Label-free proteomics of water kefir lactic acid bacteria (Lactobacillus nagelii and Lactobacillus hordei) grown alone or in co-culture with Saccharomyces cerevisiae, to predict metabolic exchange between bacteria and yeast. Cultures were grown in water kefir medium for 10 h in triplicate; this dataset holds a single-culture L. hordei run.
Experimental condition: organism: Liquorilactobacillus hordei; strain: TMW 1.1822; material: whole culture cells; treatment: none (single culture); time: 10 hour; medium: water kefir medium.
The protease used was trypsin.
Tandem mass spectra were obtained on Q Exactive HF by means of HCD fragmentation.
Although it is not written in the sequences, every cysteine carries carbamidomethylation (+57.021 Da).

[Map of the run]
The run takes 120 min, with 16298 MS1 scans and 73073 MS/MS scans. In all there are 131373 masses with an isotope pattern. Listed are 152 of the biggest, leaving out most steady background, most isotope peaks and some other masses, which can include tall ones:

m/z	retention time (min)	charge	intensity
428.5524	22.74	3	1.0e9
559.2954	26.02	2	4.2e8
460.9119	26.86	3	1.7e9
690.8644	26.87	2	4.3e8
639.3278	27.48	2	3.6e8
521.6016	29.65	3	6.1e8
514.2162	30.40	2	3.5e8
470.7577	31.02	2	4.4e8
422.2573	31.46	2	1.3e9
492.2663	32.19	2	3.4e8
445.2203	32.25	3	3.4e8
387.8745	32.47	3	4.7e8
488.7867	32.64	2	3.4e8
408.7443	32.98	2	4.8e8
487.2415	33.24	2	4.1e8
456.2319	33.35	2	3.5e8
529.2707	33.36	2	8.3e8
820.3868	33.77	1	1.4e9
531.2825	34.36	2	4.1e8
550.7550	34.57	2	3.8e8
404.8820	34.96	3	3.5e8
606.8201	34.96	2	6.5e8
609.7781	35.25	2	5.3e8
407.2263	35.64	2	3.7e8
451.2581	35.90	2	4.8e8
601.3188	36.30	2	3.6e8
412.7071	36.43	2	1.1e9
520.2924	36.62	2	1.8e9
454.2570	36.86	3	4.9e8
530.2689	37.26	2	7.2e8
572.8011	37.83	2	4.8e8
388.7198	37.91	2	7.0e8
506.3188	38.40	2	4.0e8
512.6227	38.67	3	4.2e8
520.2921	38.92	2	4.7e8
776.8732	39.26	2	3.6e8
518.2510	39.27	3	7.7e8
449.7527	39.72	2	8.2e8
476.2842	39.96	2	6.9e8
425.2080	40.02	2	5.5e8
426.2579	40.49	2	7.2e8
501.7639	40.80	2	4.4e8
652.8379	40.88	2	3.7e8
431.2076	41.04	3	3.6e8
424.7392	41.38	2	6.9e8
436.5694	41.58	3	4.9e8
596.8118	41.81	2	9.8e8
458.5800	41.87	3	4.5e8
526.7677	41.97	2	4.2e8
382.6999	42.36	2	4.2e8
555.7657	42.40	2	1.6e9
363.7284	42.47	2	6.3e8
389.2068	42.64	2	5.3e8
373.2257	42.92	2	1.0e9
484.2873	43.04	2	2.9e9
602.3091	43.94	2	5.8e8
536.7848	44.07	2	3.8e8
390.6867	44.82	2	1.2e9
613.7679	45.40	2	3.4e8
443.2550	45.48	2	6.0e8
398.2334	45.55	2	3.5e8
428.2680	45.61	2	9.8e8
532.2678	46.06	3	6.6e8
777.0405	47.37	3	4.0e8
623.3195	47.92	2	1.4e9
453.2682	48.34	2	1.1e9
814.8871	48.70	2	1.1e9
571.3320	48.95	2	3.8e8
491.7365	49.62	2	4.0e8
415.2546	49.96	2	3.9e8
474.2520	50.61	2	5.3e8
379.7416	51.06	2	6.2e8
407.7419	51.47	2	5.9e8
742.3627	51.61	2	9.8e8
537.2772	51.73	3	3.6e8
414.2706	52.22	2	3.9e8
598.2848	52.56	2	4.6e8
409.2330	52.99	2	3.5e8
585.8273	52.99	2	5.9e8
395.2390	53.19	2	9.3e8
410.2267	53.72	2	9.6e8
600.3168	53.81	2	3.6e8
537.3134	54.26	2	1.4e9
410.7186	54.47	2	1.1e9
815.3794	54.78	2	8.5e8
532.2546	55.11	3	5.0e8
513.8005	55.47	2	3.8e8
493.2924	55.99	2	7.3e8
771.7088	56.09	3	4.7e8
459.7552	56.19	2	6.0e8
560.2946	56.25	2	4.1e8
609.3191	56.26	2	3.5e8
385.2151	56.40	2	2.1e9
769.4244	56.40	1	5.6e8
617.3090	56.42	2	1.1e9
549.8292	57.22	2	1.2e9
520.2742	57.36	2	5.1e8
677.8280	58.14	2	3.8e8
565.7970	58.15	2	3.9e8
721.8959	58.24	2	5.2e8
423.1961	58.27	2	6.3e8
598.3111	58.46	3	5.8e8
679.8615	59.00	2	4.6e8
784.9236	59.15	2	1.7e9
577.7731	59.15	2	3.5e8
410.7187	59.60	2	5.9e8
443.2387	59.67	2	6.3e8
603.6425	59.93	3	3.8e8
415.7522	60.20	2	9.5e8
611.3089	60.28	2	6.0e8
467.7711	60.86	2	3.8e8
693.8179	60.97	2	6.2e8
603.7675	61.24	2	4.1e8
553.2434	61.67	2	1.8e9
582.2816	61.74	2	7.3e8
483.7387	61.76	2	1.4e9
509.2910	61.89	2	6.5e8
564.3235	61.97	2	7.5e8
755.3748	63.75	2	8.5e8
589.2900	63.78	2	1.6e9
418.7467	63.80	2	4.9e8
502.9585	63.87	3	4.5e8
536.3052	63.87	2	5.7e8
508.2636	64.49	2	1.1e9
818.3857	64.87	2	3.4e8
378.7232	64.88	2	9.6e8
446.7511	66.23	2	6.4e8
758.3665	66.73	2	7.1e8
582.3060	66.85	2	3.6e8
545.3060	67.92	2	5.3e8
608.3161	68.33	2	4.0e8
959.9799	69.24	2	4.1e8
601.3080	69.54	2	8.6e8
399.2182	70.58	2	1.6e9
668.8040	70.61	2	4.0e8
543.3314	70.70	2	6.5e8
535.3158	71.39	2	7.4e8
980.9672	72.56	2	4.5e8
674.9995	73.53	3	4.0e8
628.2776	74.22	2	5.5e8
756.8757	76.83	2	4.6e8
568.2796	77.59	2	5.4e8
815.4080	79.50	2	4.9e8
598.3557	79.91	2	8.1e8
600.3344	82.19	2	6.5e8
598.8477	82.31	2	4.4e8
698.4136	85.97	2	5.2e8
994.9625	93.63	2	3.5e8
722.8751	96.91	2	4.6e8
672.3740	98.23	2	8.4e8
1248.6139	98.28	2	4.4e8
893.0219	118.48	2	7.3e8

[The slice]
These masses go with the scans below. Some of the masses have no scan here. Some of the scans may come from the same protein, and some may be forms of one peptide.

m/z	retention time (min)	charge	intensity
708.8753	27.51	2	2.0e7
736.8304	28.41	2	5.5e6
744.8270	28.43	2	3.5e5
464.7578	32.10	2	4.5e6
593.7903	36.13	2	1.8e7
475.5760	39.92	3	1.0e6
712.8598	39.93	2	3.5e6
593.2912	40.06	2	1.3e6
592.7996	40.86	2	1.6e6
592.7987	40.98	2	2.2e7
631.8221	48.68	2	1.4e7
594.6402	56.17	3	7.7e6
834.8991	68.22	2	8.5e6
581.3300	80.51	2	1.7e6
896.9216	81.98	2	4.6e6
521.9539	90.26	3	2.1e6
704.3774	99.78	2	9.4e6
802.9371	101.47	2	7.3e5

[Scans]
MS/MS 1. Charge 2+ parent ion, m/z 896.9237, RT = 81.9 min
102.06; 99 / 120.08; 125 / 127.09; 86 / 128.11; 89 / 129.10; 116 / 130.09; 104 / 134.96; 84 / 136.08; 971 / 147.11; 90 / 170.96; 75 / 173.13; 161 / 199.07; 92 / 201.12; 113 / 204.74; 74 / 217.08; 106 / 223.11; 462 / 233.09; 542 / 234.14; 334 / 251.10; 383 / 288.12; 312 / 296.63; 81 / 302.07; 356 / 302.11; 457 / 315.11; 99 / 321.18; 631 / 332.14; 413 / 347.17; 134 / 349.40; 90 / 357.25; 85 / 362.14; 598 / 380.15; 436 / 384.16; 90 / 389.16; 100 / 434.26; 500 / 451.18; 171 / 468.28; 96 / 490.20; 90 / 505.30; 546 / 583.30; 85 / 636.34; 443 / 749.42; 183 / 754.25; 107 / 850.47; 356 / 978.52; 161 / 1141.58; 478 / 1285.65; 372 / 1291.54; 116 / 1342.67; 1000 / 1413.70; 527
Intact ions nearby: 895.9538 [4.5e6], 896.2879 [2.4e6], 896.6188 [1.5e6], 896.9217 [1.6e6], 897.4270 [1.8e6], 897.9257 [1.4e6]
Rank 1: YSEAGGSYQTLMALSSK
Estimated confidence: 0.99
Source protein: Lipoprotein (BSQ49_02450, A0A3Q8C8S1, Liquorilactobacillus hordei)
Peaks accounted for: 147.11 y1 +K, 234.14 y2 +S, 321.18 y3 +S, 434.26 y4 +L, 505.30 y5 +A, 636.34 y6 +M, 749.42 y7 +L, 850.47 y8 +T, 978.52 y9 +Q, 1141.58 y10 +Y, 1285.65 y12 +GS, 1342.67 y13 +G, 1413.70 y14 +A, 251.10 b2 +YS, 380.15 b3 +E, 451.18 b4 +A, 129.10 y1-H2O, 130.09 y1-NH3, 233.09 b2-H2O, 362.14 b3-H2O, 223.11 a2, 173.13 internal LS-CO, 199.07 internal SE-H2O, 201.12 internal LS, 217.08 internal SE, 288.12 internal SEA, 102.06 E immonium, 136.08 Y immonium

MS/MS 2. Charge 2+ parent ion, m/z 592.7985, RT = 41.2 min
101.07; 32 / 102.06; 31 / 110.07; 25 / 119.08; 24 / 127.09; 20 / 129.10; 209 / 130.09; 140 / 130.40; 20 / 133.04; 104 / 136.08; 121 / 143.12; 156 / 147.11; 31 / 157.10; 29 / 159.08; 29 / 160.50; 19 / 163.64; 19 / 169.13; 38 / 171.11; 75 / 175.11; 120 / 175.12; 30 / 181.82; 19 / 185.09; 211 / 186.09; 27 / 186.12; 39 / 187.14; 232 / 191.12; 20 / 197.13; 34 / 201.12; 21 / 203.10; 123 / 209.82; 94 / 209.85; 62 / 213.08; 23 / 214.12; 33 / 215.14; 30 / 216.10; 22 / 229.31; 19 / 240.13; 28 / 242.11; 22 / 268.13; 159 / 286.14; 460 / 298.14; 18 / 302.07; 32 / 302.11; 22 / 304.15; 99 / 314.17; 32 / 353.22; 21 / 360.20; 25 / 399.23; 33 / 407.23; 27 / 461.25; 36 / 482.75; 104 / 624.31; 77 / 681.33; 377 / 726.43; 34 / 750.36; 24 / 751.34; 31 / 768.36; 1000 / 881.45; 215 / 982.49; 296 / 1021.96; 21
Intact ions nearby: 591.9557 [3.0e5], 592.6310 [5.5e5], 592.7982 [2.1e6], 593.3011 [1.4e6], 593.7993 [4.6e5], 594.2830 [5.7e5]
Rank 1: TTTISGYTNAR
Estimated confidence: 0.99
Source protein: Lipoprotein (BSQ49_02450, A0A3Q8C8S1, Liquorilactobacillus hordei)
Peaks accounted for: 175.12 y1 +R, 360.20 y3 +NA, 461.25 y4 +T, 624.31 y5 +Y, 681.33 y6 +G, 768.36 y7 +S, 881.45 y8 +I, 982.49 y9 +T, 203.10 b2 +TT, 304.15 b3 +T, 750.36 y7-H2O, 751.34 y7-NH3, 482.75 y9-H2O++, 185.09 b2-H2O, 286.14 b3-H2O, 399.23 b4-H2O, 175.11 a2, 186.09 internal NA, 187.14 internal TI-CO, 197.13 internal TI-H2O, 201.12 internal IS, 215.14 internal TI, 216.10 internal TN, 136.08 Y immonium

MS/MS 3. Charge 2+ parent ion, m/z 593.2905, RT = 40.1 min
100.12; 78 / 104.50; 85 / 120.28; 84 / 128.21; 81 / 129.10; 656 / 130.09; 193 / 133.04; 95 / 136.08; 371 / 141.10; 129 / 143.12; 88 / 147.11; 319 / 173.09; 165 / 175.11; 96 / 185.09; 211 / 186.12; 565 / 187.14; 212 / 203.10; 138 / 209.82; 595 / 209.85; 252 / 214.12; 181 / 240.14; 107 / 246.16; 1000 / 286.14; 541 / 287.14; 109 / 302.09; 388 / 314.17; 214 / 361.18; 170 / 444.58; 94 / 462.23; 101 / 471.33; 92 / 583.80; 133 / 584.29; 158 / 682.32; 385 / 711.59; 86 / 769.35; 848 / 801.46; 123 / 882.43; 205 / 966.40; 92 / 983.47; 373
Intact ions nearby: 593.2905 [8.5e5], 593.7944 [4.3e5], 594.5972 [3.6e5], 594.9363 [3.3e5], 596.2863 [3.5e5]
Compared with scan 2, this peptide measures about 0.98 Da heavier. Recurring here: that scan's b2. Shifted by that mass: that scan's y3 to 361.18, y4 to 462.23, y6 to 682.32, y7 to 769.35, y8 to 882.43.
Rank 1: TTTISGYTN[Deamidated]AR
Estimated confidence: 0.99
Source protein: Lipoprotein (BSQ49_02450, A0A3Q8C8S1, Liquorilactobacillus hordei)
Peaks accounted for: 246.16 y2 +AR, 361.18 y3 +N[Deamidated], 462.23 y4 +T, 682.32 y6 +GY, 769.35 y7 +S, 882.43 y8 +I, 983.47 y9 +T, 203.10 b2 +TT, 185.09 b2-H2O, 286.14 b3-H2O, 175.11 a2, 136.08 Y immonium

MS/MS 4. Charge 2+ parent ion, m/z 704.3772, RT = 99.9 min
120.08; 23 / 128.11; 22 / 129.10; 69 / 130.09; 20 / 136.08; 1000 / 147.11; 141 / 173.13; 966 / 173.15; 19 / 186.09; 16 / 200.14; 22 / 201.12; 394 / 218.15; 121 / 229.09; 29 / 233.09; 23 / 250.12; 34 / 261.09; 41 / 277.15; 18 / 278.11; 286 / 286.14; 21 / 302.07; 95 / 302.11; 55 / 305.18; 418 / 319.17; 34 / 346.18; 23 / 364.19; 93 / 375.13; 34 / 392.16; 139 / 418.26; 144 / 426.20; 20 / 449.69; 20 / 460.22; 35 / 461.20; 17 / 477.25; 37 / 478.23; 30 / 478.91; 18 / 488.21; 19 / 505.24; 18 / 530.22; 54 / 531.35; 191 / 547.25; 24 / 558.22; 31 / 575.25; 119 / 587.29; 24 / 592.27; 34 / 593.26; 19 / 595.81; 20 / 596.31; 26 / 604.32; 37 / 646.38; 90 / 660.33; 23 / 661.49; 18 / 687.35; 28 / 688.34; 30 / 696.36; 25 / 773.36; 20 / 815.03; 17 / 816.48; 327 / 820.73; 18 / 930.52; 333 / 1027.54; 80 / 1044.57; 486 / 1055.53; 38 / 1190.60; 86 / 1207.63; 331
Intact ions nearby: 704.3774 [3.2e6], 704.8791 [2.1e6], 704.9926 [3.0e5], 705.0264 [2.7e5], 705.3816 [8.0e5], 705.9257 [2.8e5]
Rank 1: SLYNNLGDLLSAK
Estimated confidence: 0.99
Source protein: Lipoprotein (BSQ49_02450, A0A3Q8C8S1, Liquorilactobacillus hordei)
Peaks accounted for: 147.11 y1 +K, 218.15 y2 +A, 305.18 y3 +S, 418.26 y4 +L, 531.35 y5 +L, 646.38 y6 +D, 816.48 y8 +LG, 930.52 y9 +N, 1044.57 y10 +N, 1207.63 y11 +Y, 604.32 y11++, 201.12 b2 +SL, 364.19 b3 +Y, 478.23 b4 +N, 592.27 b5 +N, 1190.60 b11, 129.10 y1-H2O, 130.09 y1-NH3, 200.14 y2-H2O, 1027.54 y10-NH3, 595.81 y11-NH3++, 346.18 b3-H2O, 460.22 b4-H2O, 461.20 b4-NH3, 575.25 b5-NH3, 687.35 b6-H2O, 688.34 b6-NH3, 173.13 a2, 229.09 internal NN, 250.12 internal YN-CO, 277.15 internal LY, 278.11 internal YN, 286.14 internal LGD, 392.16 internal YNN, 136.08 Y immonium, 596.31 y11-NH3++ isotope

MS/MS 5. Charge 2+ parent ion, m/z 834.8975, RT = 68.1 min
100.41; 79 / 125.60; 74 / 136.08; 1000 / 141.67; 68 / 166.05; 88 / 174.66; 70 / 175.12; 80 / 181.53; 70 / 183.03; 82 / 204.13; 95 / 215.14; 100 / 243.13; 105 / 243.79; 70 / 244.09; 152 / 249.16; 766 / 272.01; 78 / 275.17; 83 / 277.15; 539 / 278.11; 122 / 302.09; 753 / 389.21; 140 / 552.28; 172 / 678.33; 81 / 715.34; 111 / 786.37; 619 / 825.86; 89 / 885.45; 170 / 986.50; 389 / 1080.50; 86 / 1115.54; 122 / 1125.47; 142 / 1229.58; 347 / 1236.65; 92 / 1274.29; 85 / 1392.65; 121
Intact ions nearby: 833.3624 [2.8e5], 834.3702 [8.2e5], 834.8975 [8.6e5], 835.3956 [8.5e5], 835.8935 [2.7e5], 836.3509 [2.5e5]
Rank 1: LYYNETVAYYNAGK
Estimated confidence: 0.99
Source protein: Lipoprotein (BSQ49_02450, A0A3Q8C8S1, Liquorilactobacillus hordei)
Peaks accounted for: 204.13 y2 +GK, 275.17 y3 +A, 389.21 y4 +N, 552.28 y5 +Y, 715.34 y6 +Y, 786.37 y7 +A, 885.45 y8 +V, 986.50 y9 +T, 1115.54 y10 +E, 1229.58 y11 +N, 1392.65 y12 +Y, 277.15 b2 +LY, 249.16 a2, 244.09 internal NE, 278.11 internal YN, 136.08 Y immonium

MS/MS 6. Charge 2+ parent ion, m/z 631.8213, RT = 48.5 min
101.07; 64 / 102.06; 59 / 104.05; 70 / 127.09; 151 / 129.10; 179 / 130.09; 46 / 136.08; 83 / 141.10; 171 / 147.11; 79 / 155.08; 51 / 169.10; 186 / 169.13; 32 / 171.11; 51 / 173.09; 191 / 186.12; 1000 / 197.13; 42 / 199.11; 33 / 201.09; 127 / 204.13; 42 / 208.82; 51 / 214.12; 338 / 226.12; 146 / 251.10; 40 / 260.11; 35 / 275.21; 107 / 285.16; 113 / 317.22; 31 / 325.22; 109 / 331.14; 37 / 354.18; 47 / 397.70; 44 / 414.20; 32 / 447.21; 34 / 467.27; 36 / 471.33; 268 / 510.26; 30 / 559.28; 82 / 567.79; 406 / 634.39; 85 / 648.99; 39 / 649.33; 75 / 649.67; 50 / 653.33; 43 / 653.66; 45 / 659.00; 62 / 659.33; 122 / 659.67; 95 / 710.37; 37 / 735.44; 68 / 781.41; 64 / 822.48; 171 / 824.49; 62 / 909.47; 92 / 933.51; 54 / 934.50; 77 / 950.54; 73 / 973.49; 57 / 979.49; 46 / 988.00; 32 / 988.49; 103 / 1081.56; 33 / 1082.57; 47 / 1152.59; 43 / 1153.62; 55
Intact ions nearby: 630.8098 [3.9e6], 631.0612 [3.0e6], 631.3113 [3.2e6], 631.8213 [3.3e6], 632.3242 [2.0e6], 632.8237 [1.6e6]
Rank 1: GAPQQAYTELGK
Estimated confidence: 0.99
Source protein: Lipoprotein (BSQ49_02450, A0A3Q8C8S1, Liquorilactobacillus hordei)
Peaks accounted for: 147.11 y1 +K, 204.13 y2 +G, 317.22 y3 +L, 710.37 y6 +YTE, 781.41 y7 +A, 909.47 y8 +Q, 567.79 y10++ +PQ, 226.12 b3 +GAP, 354.18 b4 +Q, 129.10 y1-H2O, 130.09 y1-NH3, 186.12 y2-H2O, 510.26 y9-H2O++, 559.28 y10-NH3++, 101.07 a2, 102.06 E immonium, 136.08 Y immonium

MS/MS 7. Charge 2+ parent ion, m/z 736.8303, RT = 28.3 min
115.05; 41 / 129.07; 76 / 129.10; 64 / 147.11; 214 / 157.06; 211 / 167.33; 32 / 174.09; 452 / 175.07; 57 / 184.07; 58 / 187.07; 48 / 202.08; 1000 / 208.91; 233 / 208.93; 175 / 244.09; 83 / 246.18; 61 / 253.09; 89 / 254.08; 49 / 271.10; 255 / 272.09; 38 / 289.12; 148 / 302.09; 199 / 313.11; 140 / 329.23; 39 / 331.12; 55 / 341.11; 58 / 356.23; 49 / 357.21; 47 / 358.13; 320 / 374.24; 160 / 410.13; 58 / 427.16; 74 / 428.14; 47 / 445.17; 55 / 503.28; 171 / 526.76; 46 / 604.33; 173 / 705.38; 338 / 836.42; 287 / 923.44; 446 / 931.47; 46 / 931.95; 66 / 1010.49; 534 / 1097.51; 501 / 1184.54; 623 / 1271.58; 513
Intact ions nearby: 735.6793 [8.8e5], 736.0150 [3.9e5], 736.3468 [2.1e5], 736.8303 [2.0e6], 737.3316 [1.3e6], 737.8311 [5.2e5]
Rank 1: NSSSSSSMTTEQVK
Estimated confidence: 0.99
Source protein: Lipoprotein (BSQ49_02450, A0A3Q8C8S1, Liquorilactobacillus hordei)
Peaks accounted for: 147.11 y1 +K, 246.18 y2 +V, 374.24 y3 +Q, 503.28 y4 +E, 604.33 y5 +T, 705.38 y6 +T, 836.42 y7 +M, 923.44 y8 +S, 1010.49 y9 +S, 1097.51 y10 +S, 1184.54 y11 +S, 1271.58 y12 +S, 202.08 b2 +NS, 289.12 b3 +S, 129.10 y1-H2O, 356.23 y3-H2O, 357.21 y3-NH3, 184.07 b2-H2O, 271.10 b3-H2O, 272.09 b3-NH3, 358.13 b4-H2O, 445.17 b5-H2O, 174.09 a2, 157.06 internal SS-H2O, 175.07 internal SS

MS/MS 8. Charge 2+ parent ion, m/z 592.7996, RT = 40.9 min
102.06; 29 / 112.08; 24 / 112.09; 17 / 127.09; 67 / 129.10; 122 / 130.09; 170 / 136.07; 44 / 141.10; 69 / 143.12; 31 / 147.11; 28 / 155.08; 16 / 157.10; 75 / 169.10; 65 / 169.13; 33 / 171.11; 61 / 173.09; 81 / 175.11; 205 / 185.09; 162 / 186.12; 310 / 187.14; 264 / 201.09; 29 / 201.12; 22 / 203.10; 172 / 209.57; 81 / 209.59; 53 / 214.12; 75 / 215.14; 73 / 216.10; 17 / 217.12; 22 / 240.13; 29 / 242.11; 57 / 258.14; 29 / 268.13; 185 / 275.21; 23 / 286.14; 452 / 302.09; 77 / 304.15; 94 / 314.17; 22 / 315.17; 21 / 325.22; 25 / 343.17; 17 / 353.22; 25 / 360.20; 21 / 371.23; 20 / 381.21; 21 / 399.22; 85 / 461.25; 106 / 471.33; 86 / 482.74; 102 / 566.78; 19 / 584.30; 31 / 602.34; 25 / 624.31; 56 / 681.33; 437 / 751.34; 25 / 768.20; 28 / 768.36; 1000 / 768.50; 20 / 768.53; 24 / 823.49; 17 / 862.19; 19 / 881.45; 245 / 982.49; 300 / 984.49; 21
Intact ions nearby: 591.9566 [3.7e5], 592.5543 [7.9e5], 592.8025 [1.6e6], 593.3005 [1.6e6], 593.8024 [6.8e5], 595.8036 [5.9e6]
The same precursor as scan 2 and at about the same time. Shared peaks include that scan's b3, y3, y4, y5, y6, y7, y8 and y9.
Rank 1: TTTISGYTNAR
Estimated confidence: 0.99
Source protein: Lipoprotein (BSQ49_02450, A0A3Q8C8S1, Liquorilactobacillus hordei)
Peaks accounted for: 360.20 y3 +NAR, 461.25 y4 +T, 624.31 y5 +Y, 681.33 y6 +G, 768.36 y7 +S, 881.45 y8 +I, 982.49 y9 +T, 203.10 b2 +TT, 304.15 b3 +T, 751.34 y7-NH3, 482.74 y9-H2O++, 185.09 b2-H2O, 286.14 b3-H2O, 399.22 b4-H2O, 175.11 a2, 187.14 internal TI-CO, 201.12 internal IS, 215.14 internal TI, 216.10 internal TN, 240.13 internal ISG-H2O, 258.14 internal ISG, 112.09 R-NH3 immonium, 136.07 Y immonium

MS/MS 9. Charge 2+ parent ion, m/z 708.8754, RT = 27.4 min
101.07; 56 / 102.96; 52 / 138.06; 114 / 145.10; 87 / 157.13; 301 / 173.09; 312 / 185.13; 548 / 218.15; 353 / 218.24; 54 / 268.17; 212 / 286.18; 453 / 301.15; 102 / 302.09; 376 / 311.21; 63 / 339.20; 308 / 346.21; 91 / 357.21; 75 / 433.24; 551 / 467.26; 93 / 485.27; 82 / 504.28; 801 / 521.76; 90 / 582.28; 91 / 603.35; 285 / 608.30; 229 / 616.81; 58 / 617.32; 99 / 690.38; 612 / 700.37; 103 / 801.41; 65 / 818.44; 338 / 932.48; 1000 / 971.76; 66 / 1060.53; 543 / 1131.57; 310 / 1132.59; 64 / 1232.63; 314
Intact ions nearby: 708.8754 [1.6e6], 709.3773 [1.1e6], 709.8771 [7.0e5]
Rank 1: IATAQNQSVASQAK
Estimated confidence: 0.99
Source protein: Lipoprotein (BSQ49_02450, A0A3Q8C8S1, Liquorilactobacillus hordei)
Peaks accounted for: 218.15 y2 +AK, 346.21 y3 +Q, 433.24 y4 +S, 504.28 y5 +A, 603.35 y6 +V, 690.38 y7 +S, 818.44 y8 +Q, 932.48 y9 +N, 1060.53 y10 +Q, 1131.57 y11 +A, 1232.63 y12 +T, 616.81 y12++, 185.13 b2 +IA, 286.18 b3 +T, 357.21 b4 +A, 485.27 b5 +Q, 801.41 y8-NH3, 521.76 y10-H2O++, 608.30 y12-NH3++, 268.17 b3-H2O, 339.20 b4-H2O, 467.26 b5-H2O, 157.13 a2, 145.10 internal AT-CO, 173.09 internal AT, 301.15 internal TAQ, 101.07 Q immonium

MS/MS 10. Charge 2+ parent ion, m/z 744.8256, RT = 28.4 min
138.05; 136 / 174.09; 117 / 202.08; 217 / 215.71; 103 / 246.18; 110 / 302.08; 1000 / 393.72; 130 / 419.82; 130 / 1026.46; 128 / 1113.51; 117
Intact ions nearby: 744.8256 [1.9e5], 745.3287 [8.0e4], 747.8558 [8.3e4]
Relative to scan 7, this peptide measures about 15.99 Da heavier. Recurring here: scan 7's b2 and y2. Moved by the same mass: that scan's y9 to 1026.46, y10 to 1113.51.
Rank 1: NSSSSSSM[Oxidation]TTEQVK
Estimated confidence: 0.90
Source protein: Lipoprotein (BSQ49_02450, A0A3Q8C8S1, Liquorilactobacillus hordei)
Peaks accounted for: 246.18 y2 +VK, 1026.46 y9, 1113.51 y10 +S, 202.08 b2 +NS, 174.09 a2

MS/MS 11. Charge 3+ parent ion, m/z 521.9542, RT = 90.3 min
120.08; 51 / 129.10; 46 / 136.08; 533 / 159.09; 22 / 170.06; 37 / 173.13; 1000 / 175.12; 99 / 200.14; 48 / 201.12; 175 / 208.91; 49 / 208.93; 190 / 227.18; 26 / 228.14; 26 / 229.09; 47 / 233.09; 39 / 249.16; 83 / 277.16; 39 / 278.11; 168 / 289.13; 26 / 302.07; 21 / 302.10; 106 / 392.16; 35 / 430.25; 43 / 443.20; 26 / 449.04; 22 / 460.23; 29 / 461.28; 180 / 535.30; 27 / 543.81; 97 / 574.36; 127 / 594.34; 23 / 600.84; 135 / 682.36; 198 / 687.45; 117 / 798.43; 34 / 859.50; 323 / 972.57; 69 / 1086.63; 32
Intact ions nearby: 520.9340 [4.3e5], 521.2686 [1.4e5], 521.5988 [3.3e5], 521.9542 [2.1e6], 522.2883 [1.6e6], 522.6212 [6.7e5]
Compared with scan 4, this peptide measures about 156.10 Da heavier. The peaks in common include scan 4's b2. Shifted by that mass: that scan's y3 to 461.28 (y4 here), y4 to 574.36 (y5 here), y5 to 687.45 (y6 here), y8 to 972.57 (y9 here), y9 to 1086.63 (y10 here).
Rank 1: SLYNNLGDLLSAKR
Estimated confidence: 0.99
Source protein: Lipoprotein (BSQ49_02450, A0A3Q8C8S1, Liquorilactobacillus hordei)
Peaks accounted for: 175.12 y1 +R, 461.28 y4 +SAK, 574.36 y5 +L, 687.45 y6 +L, 859.50 y8 +GD, 430.25 y8++, 972.57 y9 +L, 1086.63 y10 +N, 543.81 y10++, 600.84 y11++ +N, 682.36 y12++ +Y, 201.12 b2 +SL, 535.30 y10-NH3++, 460.23 b4-H2O, 173.13 a2, 200.14 internal AK, 227.18 internal LL, 228.14 internal NL, 229.09 internal NN, 249.16 internal LY-CO, 277.16 internal LY, 278.11 internal YN, 392.16 internal YNN, 136.08 Y immonium

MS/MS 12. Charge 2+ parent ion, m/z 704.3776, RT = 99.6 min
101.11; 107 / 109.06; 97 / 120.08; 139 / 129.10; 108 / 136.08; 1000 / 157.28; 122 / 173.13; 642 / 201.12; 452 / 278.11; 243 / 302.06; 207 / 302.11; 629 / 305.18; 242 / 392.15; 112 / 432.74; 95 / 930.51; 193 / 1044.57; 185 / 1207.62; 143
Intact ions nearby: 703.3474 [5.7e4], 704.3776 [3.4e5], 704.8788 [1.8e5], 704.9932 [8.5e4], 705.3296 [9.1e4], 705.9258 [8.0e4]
Same precursor as scan 4 and at about the same time. Shared peaks include scan 4's b2, y3, y9, y10 and y11.
Rank 1: SLYNNLGDLLSAK
Estimated confidence: 0.90
Source protein: Lipoprotein (BSQ49_02450, A0A3Q8C8S1, Liquorilactobacillus hordei)
Peaks accounted for: 305.18 y3 +SAK, 930.51 y9, 1044.57 y10 +N, 1207.62 y11 +Y, 201.12 b2 +SL, 129.10 y1-H2O, 173.13 a2, 278.11 internal YN, 392.15 internal YNN, 136.08 Y immonium

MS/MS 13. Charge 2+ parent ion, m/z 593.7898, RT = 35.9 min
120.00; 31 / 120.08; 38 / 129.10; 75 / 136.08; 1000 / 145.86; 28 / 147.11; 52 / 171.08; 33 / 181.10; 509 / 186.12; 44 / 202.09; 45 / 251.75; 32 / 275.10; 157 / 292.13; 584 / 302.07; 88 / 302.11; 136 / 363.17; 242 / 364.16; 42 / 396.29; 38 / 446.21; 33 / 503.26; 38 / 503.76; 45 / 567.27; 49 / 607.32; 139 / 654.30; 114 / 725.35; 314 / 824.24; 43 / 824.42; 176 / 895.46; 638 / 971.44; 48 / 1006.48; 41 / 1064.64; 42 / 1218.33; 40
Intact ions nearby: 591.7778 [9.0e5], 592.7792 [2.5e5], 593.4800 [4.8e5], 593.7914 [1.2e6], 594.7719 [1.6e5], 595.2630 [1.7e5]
Rank 1: YQAVASYQEK
Estimated confidence: 0.99
Source protein: Lipoprotein (BSQ49_02450, A0A3Q8C8S1, Liquorilactobacillus hordei)
Peaks accounted for: 147.11 y1 +K, 567.27 y4 +YQE, 654.30 y5 +S, 725.35 y6 +A, 824.42 y7 +V, 895.46 y8 +A, 292.13 b2 +YQ, 363.17 b3 +A, 129.10 y1-H2O, 1006.48 y9-NH3, 503.26 y9-H2O++, 275.10 b2-NH3, 136.08 Y immonium, 503.76 y9-H2O++ isotope

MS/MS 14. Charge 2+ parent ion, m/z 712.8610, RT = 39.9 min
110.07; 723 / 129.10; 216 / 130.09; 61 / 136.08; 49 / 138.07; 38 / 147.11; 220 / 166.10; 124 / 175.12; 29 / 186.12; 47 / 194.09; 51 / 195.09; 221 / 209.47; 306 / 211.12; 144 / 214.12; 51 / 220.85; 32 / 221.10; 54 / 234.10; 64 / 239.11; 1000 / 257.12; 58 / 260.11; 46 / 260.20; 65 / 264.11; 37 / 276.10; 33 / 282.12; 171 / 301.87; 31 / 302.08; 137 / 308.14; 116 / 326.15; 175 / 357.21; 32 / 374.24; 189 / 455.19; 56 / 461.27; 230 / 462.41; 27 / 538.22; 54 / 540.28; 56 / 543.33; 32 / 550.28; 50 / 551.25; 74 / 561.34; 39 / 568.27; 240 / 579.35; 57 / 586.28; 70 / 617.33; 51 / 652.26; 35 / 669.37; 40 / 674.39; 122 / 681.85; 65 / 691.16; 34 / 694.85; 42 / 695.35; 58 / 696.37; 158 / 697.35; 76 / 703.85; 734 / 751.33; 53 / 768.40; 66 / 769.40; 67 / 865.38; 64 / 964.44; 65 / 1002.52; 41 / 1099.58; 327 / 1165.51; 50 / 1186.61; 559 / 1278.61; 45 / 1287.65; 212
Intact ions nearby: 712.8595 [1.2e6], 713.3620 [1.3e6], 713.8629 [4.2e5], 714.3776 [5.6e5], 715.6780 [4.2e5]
Rank 1: HTSPDNVNVSNLK
Estimated confidence: 0.99
Source protein: Lipoprotein (BSQ49_02450, A0A3Q8C8S1, Liquorilactobacillus hordei)
Peaks accounted for: 147.11 y1 +K, 260.20 y2 +L, 374.24 y3 +N, 461.27 y4 +S, 674.39 y6 +NV, 1002.52 y9 +DNV, 1099.58 y10 +P, 550.28 y10++, 1186.61 y11 +S, 1287.65 y12 +T, 239.11 b2 +HT, 326.15 b3 +S, 538.22 b5 +PD, 652.26 b6 +N, 751.33 b7 +V, 865.38 b8 +N, 964.44 b9 +V, 1165.51 b11 +SN, 1278.61 b12 +L, 129.10 y1-H2O, 130.09 y1-NH3, 357.21 y3-NH3, 221.10 b2-H2O, 308.14 b3-H2O, 211.12 a2, 703.85 p-H2O++, 186.12 internal NV-CO, 214.12 internal NV, 110.07 H immonium

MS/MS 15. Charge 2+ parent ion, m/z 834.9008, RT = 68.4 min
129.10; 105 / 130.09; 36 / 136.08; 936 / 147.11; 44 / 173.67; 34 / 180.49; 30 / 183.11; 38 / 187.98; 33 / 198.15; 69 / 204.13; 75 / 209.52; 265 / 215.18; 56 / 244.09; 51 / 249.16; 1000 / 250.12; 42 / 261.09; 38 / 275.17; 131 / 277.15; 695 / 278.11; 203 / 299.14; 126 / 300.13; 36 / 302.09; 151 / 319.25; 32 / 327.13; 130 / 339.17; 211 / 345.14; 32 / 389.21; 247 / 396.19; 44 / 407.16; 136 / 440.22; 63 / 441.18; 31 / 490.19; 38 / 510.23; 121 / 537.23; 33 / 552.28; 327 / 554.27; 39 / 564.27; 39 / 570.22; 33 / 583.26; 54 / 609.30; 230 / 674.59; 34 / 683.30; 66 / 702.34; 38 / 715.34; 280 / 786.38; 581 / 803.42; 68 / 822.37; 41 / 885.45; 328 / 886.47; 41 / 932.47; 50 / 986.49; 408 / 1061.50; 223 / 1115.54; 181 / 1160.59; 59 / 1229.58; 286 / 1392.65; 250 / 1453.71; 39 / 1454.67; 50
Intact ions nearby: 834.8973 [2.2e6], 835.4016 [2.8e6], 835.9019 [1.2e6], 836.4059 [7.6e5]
The same precursor as scan 5 and at about the same time. Shared peaks include that scan's y5, y6, y7, y8, y9, y10, y11 and y12.
Rank 1: LYYNETVAYYNAGK
Estimated confidence: 0.99
Source protein: Lipoprotein (BSQ49_02450, A0A3Q8C8S1, Liquorilactobacillus hordei)
Peaks accounted for: 147.11 y1 +K, 204.13 y2 +G, 275.17 y3 +A, 389.21 y4 +N, 552.28 y5 +Y, 715.34 y6 +Y, 786.38 y7 +A, 885.45 y8 +V, 986.49 y9 +T, 1115.54 y10 +E, 1229.58 y11 +N, 1392.65 y12 +Y, 277.15 b2 +LY, 440.22 b3 +Y, 554.27 b4 +N, 683.30 b5 +E, 129.10 y1-H2O, 130.09 y1-NH3, 249.16 a2, 244.09 internal NE, 250.12 internal YN-CO, 278.11 internal YN, 299.14 internal YY-CO, 327.13 internal YY, 345.14 internal NET, 407.16 internal YNE, 441.18 internal YYN, 570.22 internal YYNE, 136.08 Y immonium

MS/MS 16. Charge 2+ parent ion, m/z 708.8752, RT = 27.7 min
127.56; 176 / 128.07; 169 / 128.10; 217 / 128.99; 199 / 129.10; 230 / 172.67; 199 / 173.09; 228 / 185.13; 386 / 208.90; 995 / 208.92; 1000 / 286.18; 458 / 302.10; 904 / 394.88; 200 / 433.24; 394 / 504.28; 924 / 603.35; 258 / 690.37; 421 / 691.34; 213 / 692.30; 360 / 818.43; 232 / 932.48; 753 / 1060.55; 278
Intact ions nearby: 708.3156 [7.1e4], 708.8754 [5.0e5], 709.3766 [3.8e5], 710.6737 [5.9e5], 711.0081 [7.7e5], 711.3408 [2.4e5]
Same precursor as scan 9 and at about the same time. Recurring here: scan 9's b3, y4, y5, y6, y7, y8, y9 and y10.
Rank 1: IATAQNQSVASQAK
Estimated confidence: 0.99
Source protein: Lipoprotein (BSQ49_02450, A0A3Q8C8S1, Liquorilactobacillus hordei)
Peaks accounted for: 433.24 y4, 504.28 y5 +A, 603.35 y6 +V, 690.37 y7 +S, 818.43 y8 +Q, 932.48 y9 +N, 1060.55 y10 +Q, 185.13 b2 +IA, 286.18 b3 +T, 129.10 y1-H2O, 173.09 internal AT

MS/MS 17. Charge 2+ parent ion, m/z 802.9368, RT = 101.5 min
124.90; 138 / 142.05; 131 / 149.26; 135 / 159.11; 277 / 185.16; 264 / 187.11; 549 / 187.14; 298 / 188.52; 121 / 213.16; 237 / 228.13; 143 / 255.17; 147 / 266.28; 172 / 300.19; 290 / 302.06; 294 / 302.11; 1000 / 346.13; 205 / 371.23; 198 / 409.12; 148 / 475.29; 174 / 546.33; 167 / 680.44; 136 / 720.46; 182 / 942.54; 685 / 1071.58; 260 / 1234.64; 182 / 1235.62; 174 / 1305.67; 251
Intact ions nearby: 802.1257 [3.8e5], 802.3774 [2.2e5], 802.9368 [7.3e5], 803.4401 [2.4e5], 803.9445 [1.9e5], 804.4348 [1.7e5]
Rank 1: no confident match

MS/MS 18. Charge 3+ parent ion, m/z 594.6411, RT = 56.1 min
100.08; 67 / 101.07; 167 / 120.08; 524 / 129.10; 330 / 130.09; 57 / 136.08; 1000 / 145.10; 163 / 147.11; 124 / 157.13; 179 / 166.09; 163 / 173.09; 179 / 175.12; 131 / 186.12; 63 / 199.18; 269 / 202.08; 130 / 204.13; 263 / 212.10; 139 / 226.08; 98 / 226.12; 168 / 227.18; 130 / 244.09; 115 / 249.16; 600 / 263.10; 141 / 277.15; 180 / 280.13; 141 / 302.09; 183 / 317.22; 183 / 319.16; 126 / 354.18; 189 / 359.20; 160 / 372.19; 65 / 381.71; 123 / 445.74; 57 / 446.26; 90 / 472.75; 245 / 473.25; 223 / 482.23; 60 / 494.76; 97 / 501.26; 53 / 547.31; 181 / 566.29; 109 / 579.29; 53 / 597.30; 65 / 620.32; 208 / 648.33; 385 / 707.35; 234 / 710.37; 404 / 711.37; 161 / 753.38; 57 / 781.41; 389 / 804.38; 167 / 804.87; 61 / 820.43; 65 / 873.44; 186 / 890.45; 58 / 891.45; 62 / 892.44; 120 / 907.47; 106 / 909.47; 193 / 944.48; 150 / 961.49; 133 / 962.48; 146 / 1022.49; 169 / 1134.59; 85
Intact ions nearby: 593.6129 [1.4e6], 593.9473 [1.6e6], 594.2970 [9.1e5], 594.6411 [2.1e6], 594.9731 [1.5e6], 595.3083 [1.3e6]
Relative to scan 6, the neutral mass is about 519.27 Da heavier. Recurring here: scan 6's y1, y2, y3, y6, y7 and y8. Moved by the same mass: that scan's b4 to 873.44 (b8 here).
Rank 1: YLDKGAPQQAYTELGK
Estimated confidence: 0.99
Source protein: Lipoprotein (BSQ49_02450, A0A3Q8C8S1, Liquorilactobacillus hordei)
Peaks accounted for: 147.11 y1 +K, 204.13 y2 +G, 317.22 y3 +L, 446.26 y4 +E, 547.31 y5 +T, 710.37 y6 +Y, 781.41 y7 +A, 909.47 y8 +Q, 1134.59 y10 +PQ, 753.38 y14++, 277.15 b2 +YL, 648.33 b6, 873.44 b8 +PQ, 501.26 b9++ +Q, 129.10 y1-H2O, 130.09 y1-NH3, 186.12 y2-H2O, 891.45 y8-H2O, 892.44 y8-NH3, 249.16 a2, 226.12 internal PQ, 354.18 internal PQQ, 372.19 internal DKGA, 101.07 Q immonium, 136.08 Y immonium

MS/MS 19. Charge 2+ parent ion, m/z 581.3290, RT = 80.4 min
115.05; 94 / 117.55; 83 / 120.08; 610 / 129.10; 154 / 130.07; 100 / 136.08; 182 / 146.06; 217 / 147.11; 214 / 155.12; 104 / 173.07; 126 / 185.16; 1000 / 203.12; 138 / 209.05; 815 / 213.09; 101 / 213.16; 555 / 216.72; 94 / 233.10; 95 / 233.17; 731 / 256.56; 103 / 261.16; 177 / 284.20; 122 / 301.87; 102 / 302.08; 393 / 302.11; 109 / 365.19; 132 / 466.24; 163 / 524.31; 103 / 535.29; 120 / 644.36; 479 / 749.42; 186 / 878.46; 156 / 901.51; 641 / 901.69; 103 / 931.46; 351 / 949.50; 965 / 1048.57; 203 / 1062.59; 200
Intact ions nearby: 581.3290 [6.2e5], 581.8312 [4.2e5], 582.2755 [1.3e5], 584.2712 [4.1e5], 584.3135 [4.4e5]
Rank 1: VLAETLGLSMK
Estimated confidence: 0.99
Source protein: Fructose 1,6-bisphosphatase (BSQ49_07355, A0A3S6QPP6, Liquorilactobacillus hordei)
Peaks accounted for: 147.11 y1 +K, 365.19 y3 +SM, 535.29 y5 +GL, 749.42 y7 +TL, 878.46 y8 +E, 949.50 y9 +A, 1062.59 y10 +L, 213.16 b2 +VL, 284.20 b3 +A, 129.10 y1-H2O, 185.16 a2

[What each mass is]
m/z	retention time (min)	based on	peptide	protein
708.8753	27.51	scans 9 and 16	IATAQNQSVASQAK	Lipoprotein (A0A3Q8C8S1)
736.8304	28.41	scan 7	NSSSSSSMTTEQVK	Lipoprotein (A0A3Q8C8S1)
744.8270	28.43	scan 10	NSSSSSSM[Oxidation]TTEQVK	Lipoprotein (A0A3Q8C8S1)
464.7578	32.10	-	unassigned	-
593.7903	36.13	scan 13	YQAVASYQEK	Lipoprotein (A0A3Q8C8S1)
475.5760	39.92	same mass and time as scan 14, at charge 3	HTSPDNVNVSNLK	Lipoprotein (A0A3Q8C8S1)
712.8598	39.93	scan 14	HTSPDNVNVSNLK	Lipoprotein (A0A3Q8C8S1)
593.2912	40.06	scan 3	TTTISGYTN[Deamidated]AR	Lipoprotein (A0A3Q8C8S1)
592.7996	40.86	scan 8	TTTISGYTNAR	Lipoprotein (A0A3Q8C8S1)
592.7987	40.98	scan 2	TTTISGYTNAR	Lipoprotein (A0A3Q8C8S1)
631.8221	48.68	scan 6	GAPQQAYTELGK	Lipoprotein (A0A3Q8C8S1)
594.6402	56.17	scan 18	YLDKGAPQQAYTELGK	Lipoprotein (A0A3Q8C8S1)
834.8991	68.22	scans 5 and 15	LYYNETVAYYNAGK	Lipoprotein (A0A3Q8C8S1)
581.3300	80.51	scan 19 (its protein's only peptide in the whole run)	VLAETLGLSMK	Fructose 1,6-bisphosphatase (A0A3S6QPP6) (rests on one peptide)
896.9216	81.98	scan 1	YSEAGGSYQTLMALSSK	Lipoprotein (A0A3Q8C8S1)
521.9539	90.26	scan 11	SLYNNLGDLLSAKR	Lipoprotein (A0A3Q8C8S1)
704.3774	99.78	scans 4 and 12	SLYNNLGDLLSAK	Lipoprotein (A0A3Q8C8S1)
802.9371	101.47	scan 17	unassigned	-

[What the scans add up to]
- Scans 1, 2, 3, 4, 5, 6, 7, 8, 9, 10, 11, 12, 13, 14, 15, 16 and 18: 11 peptides of Lipoprotein (BSQ49_02450, A0A3Q8C8S1, Liquorilactobacillus hordei). These scans cover residues 32-45, 54-69, 82-95, 140-180, 188-201, 206-216 and 287-299 of its 325 residues.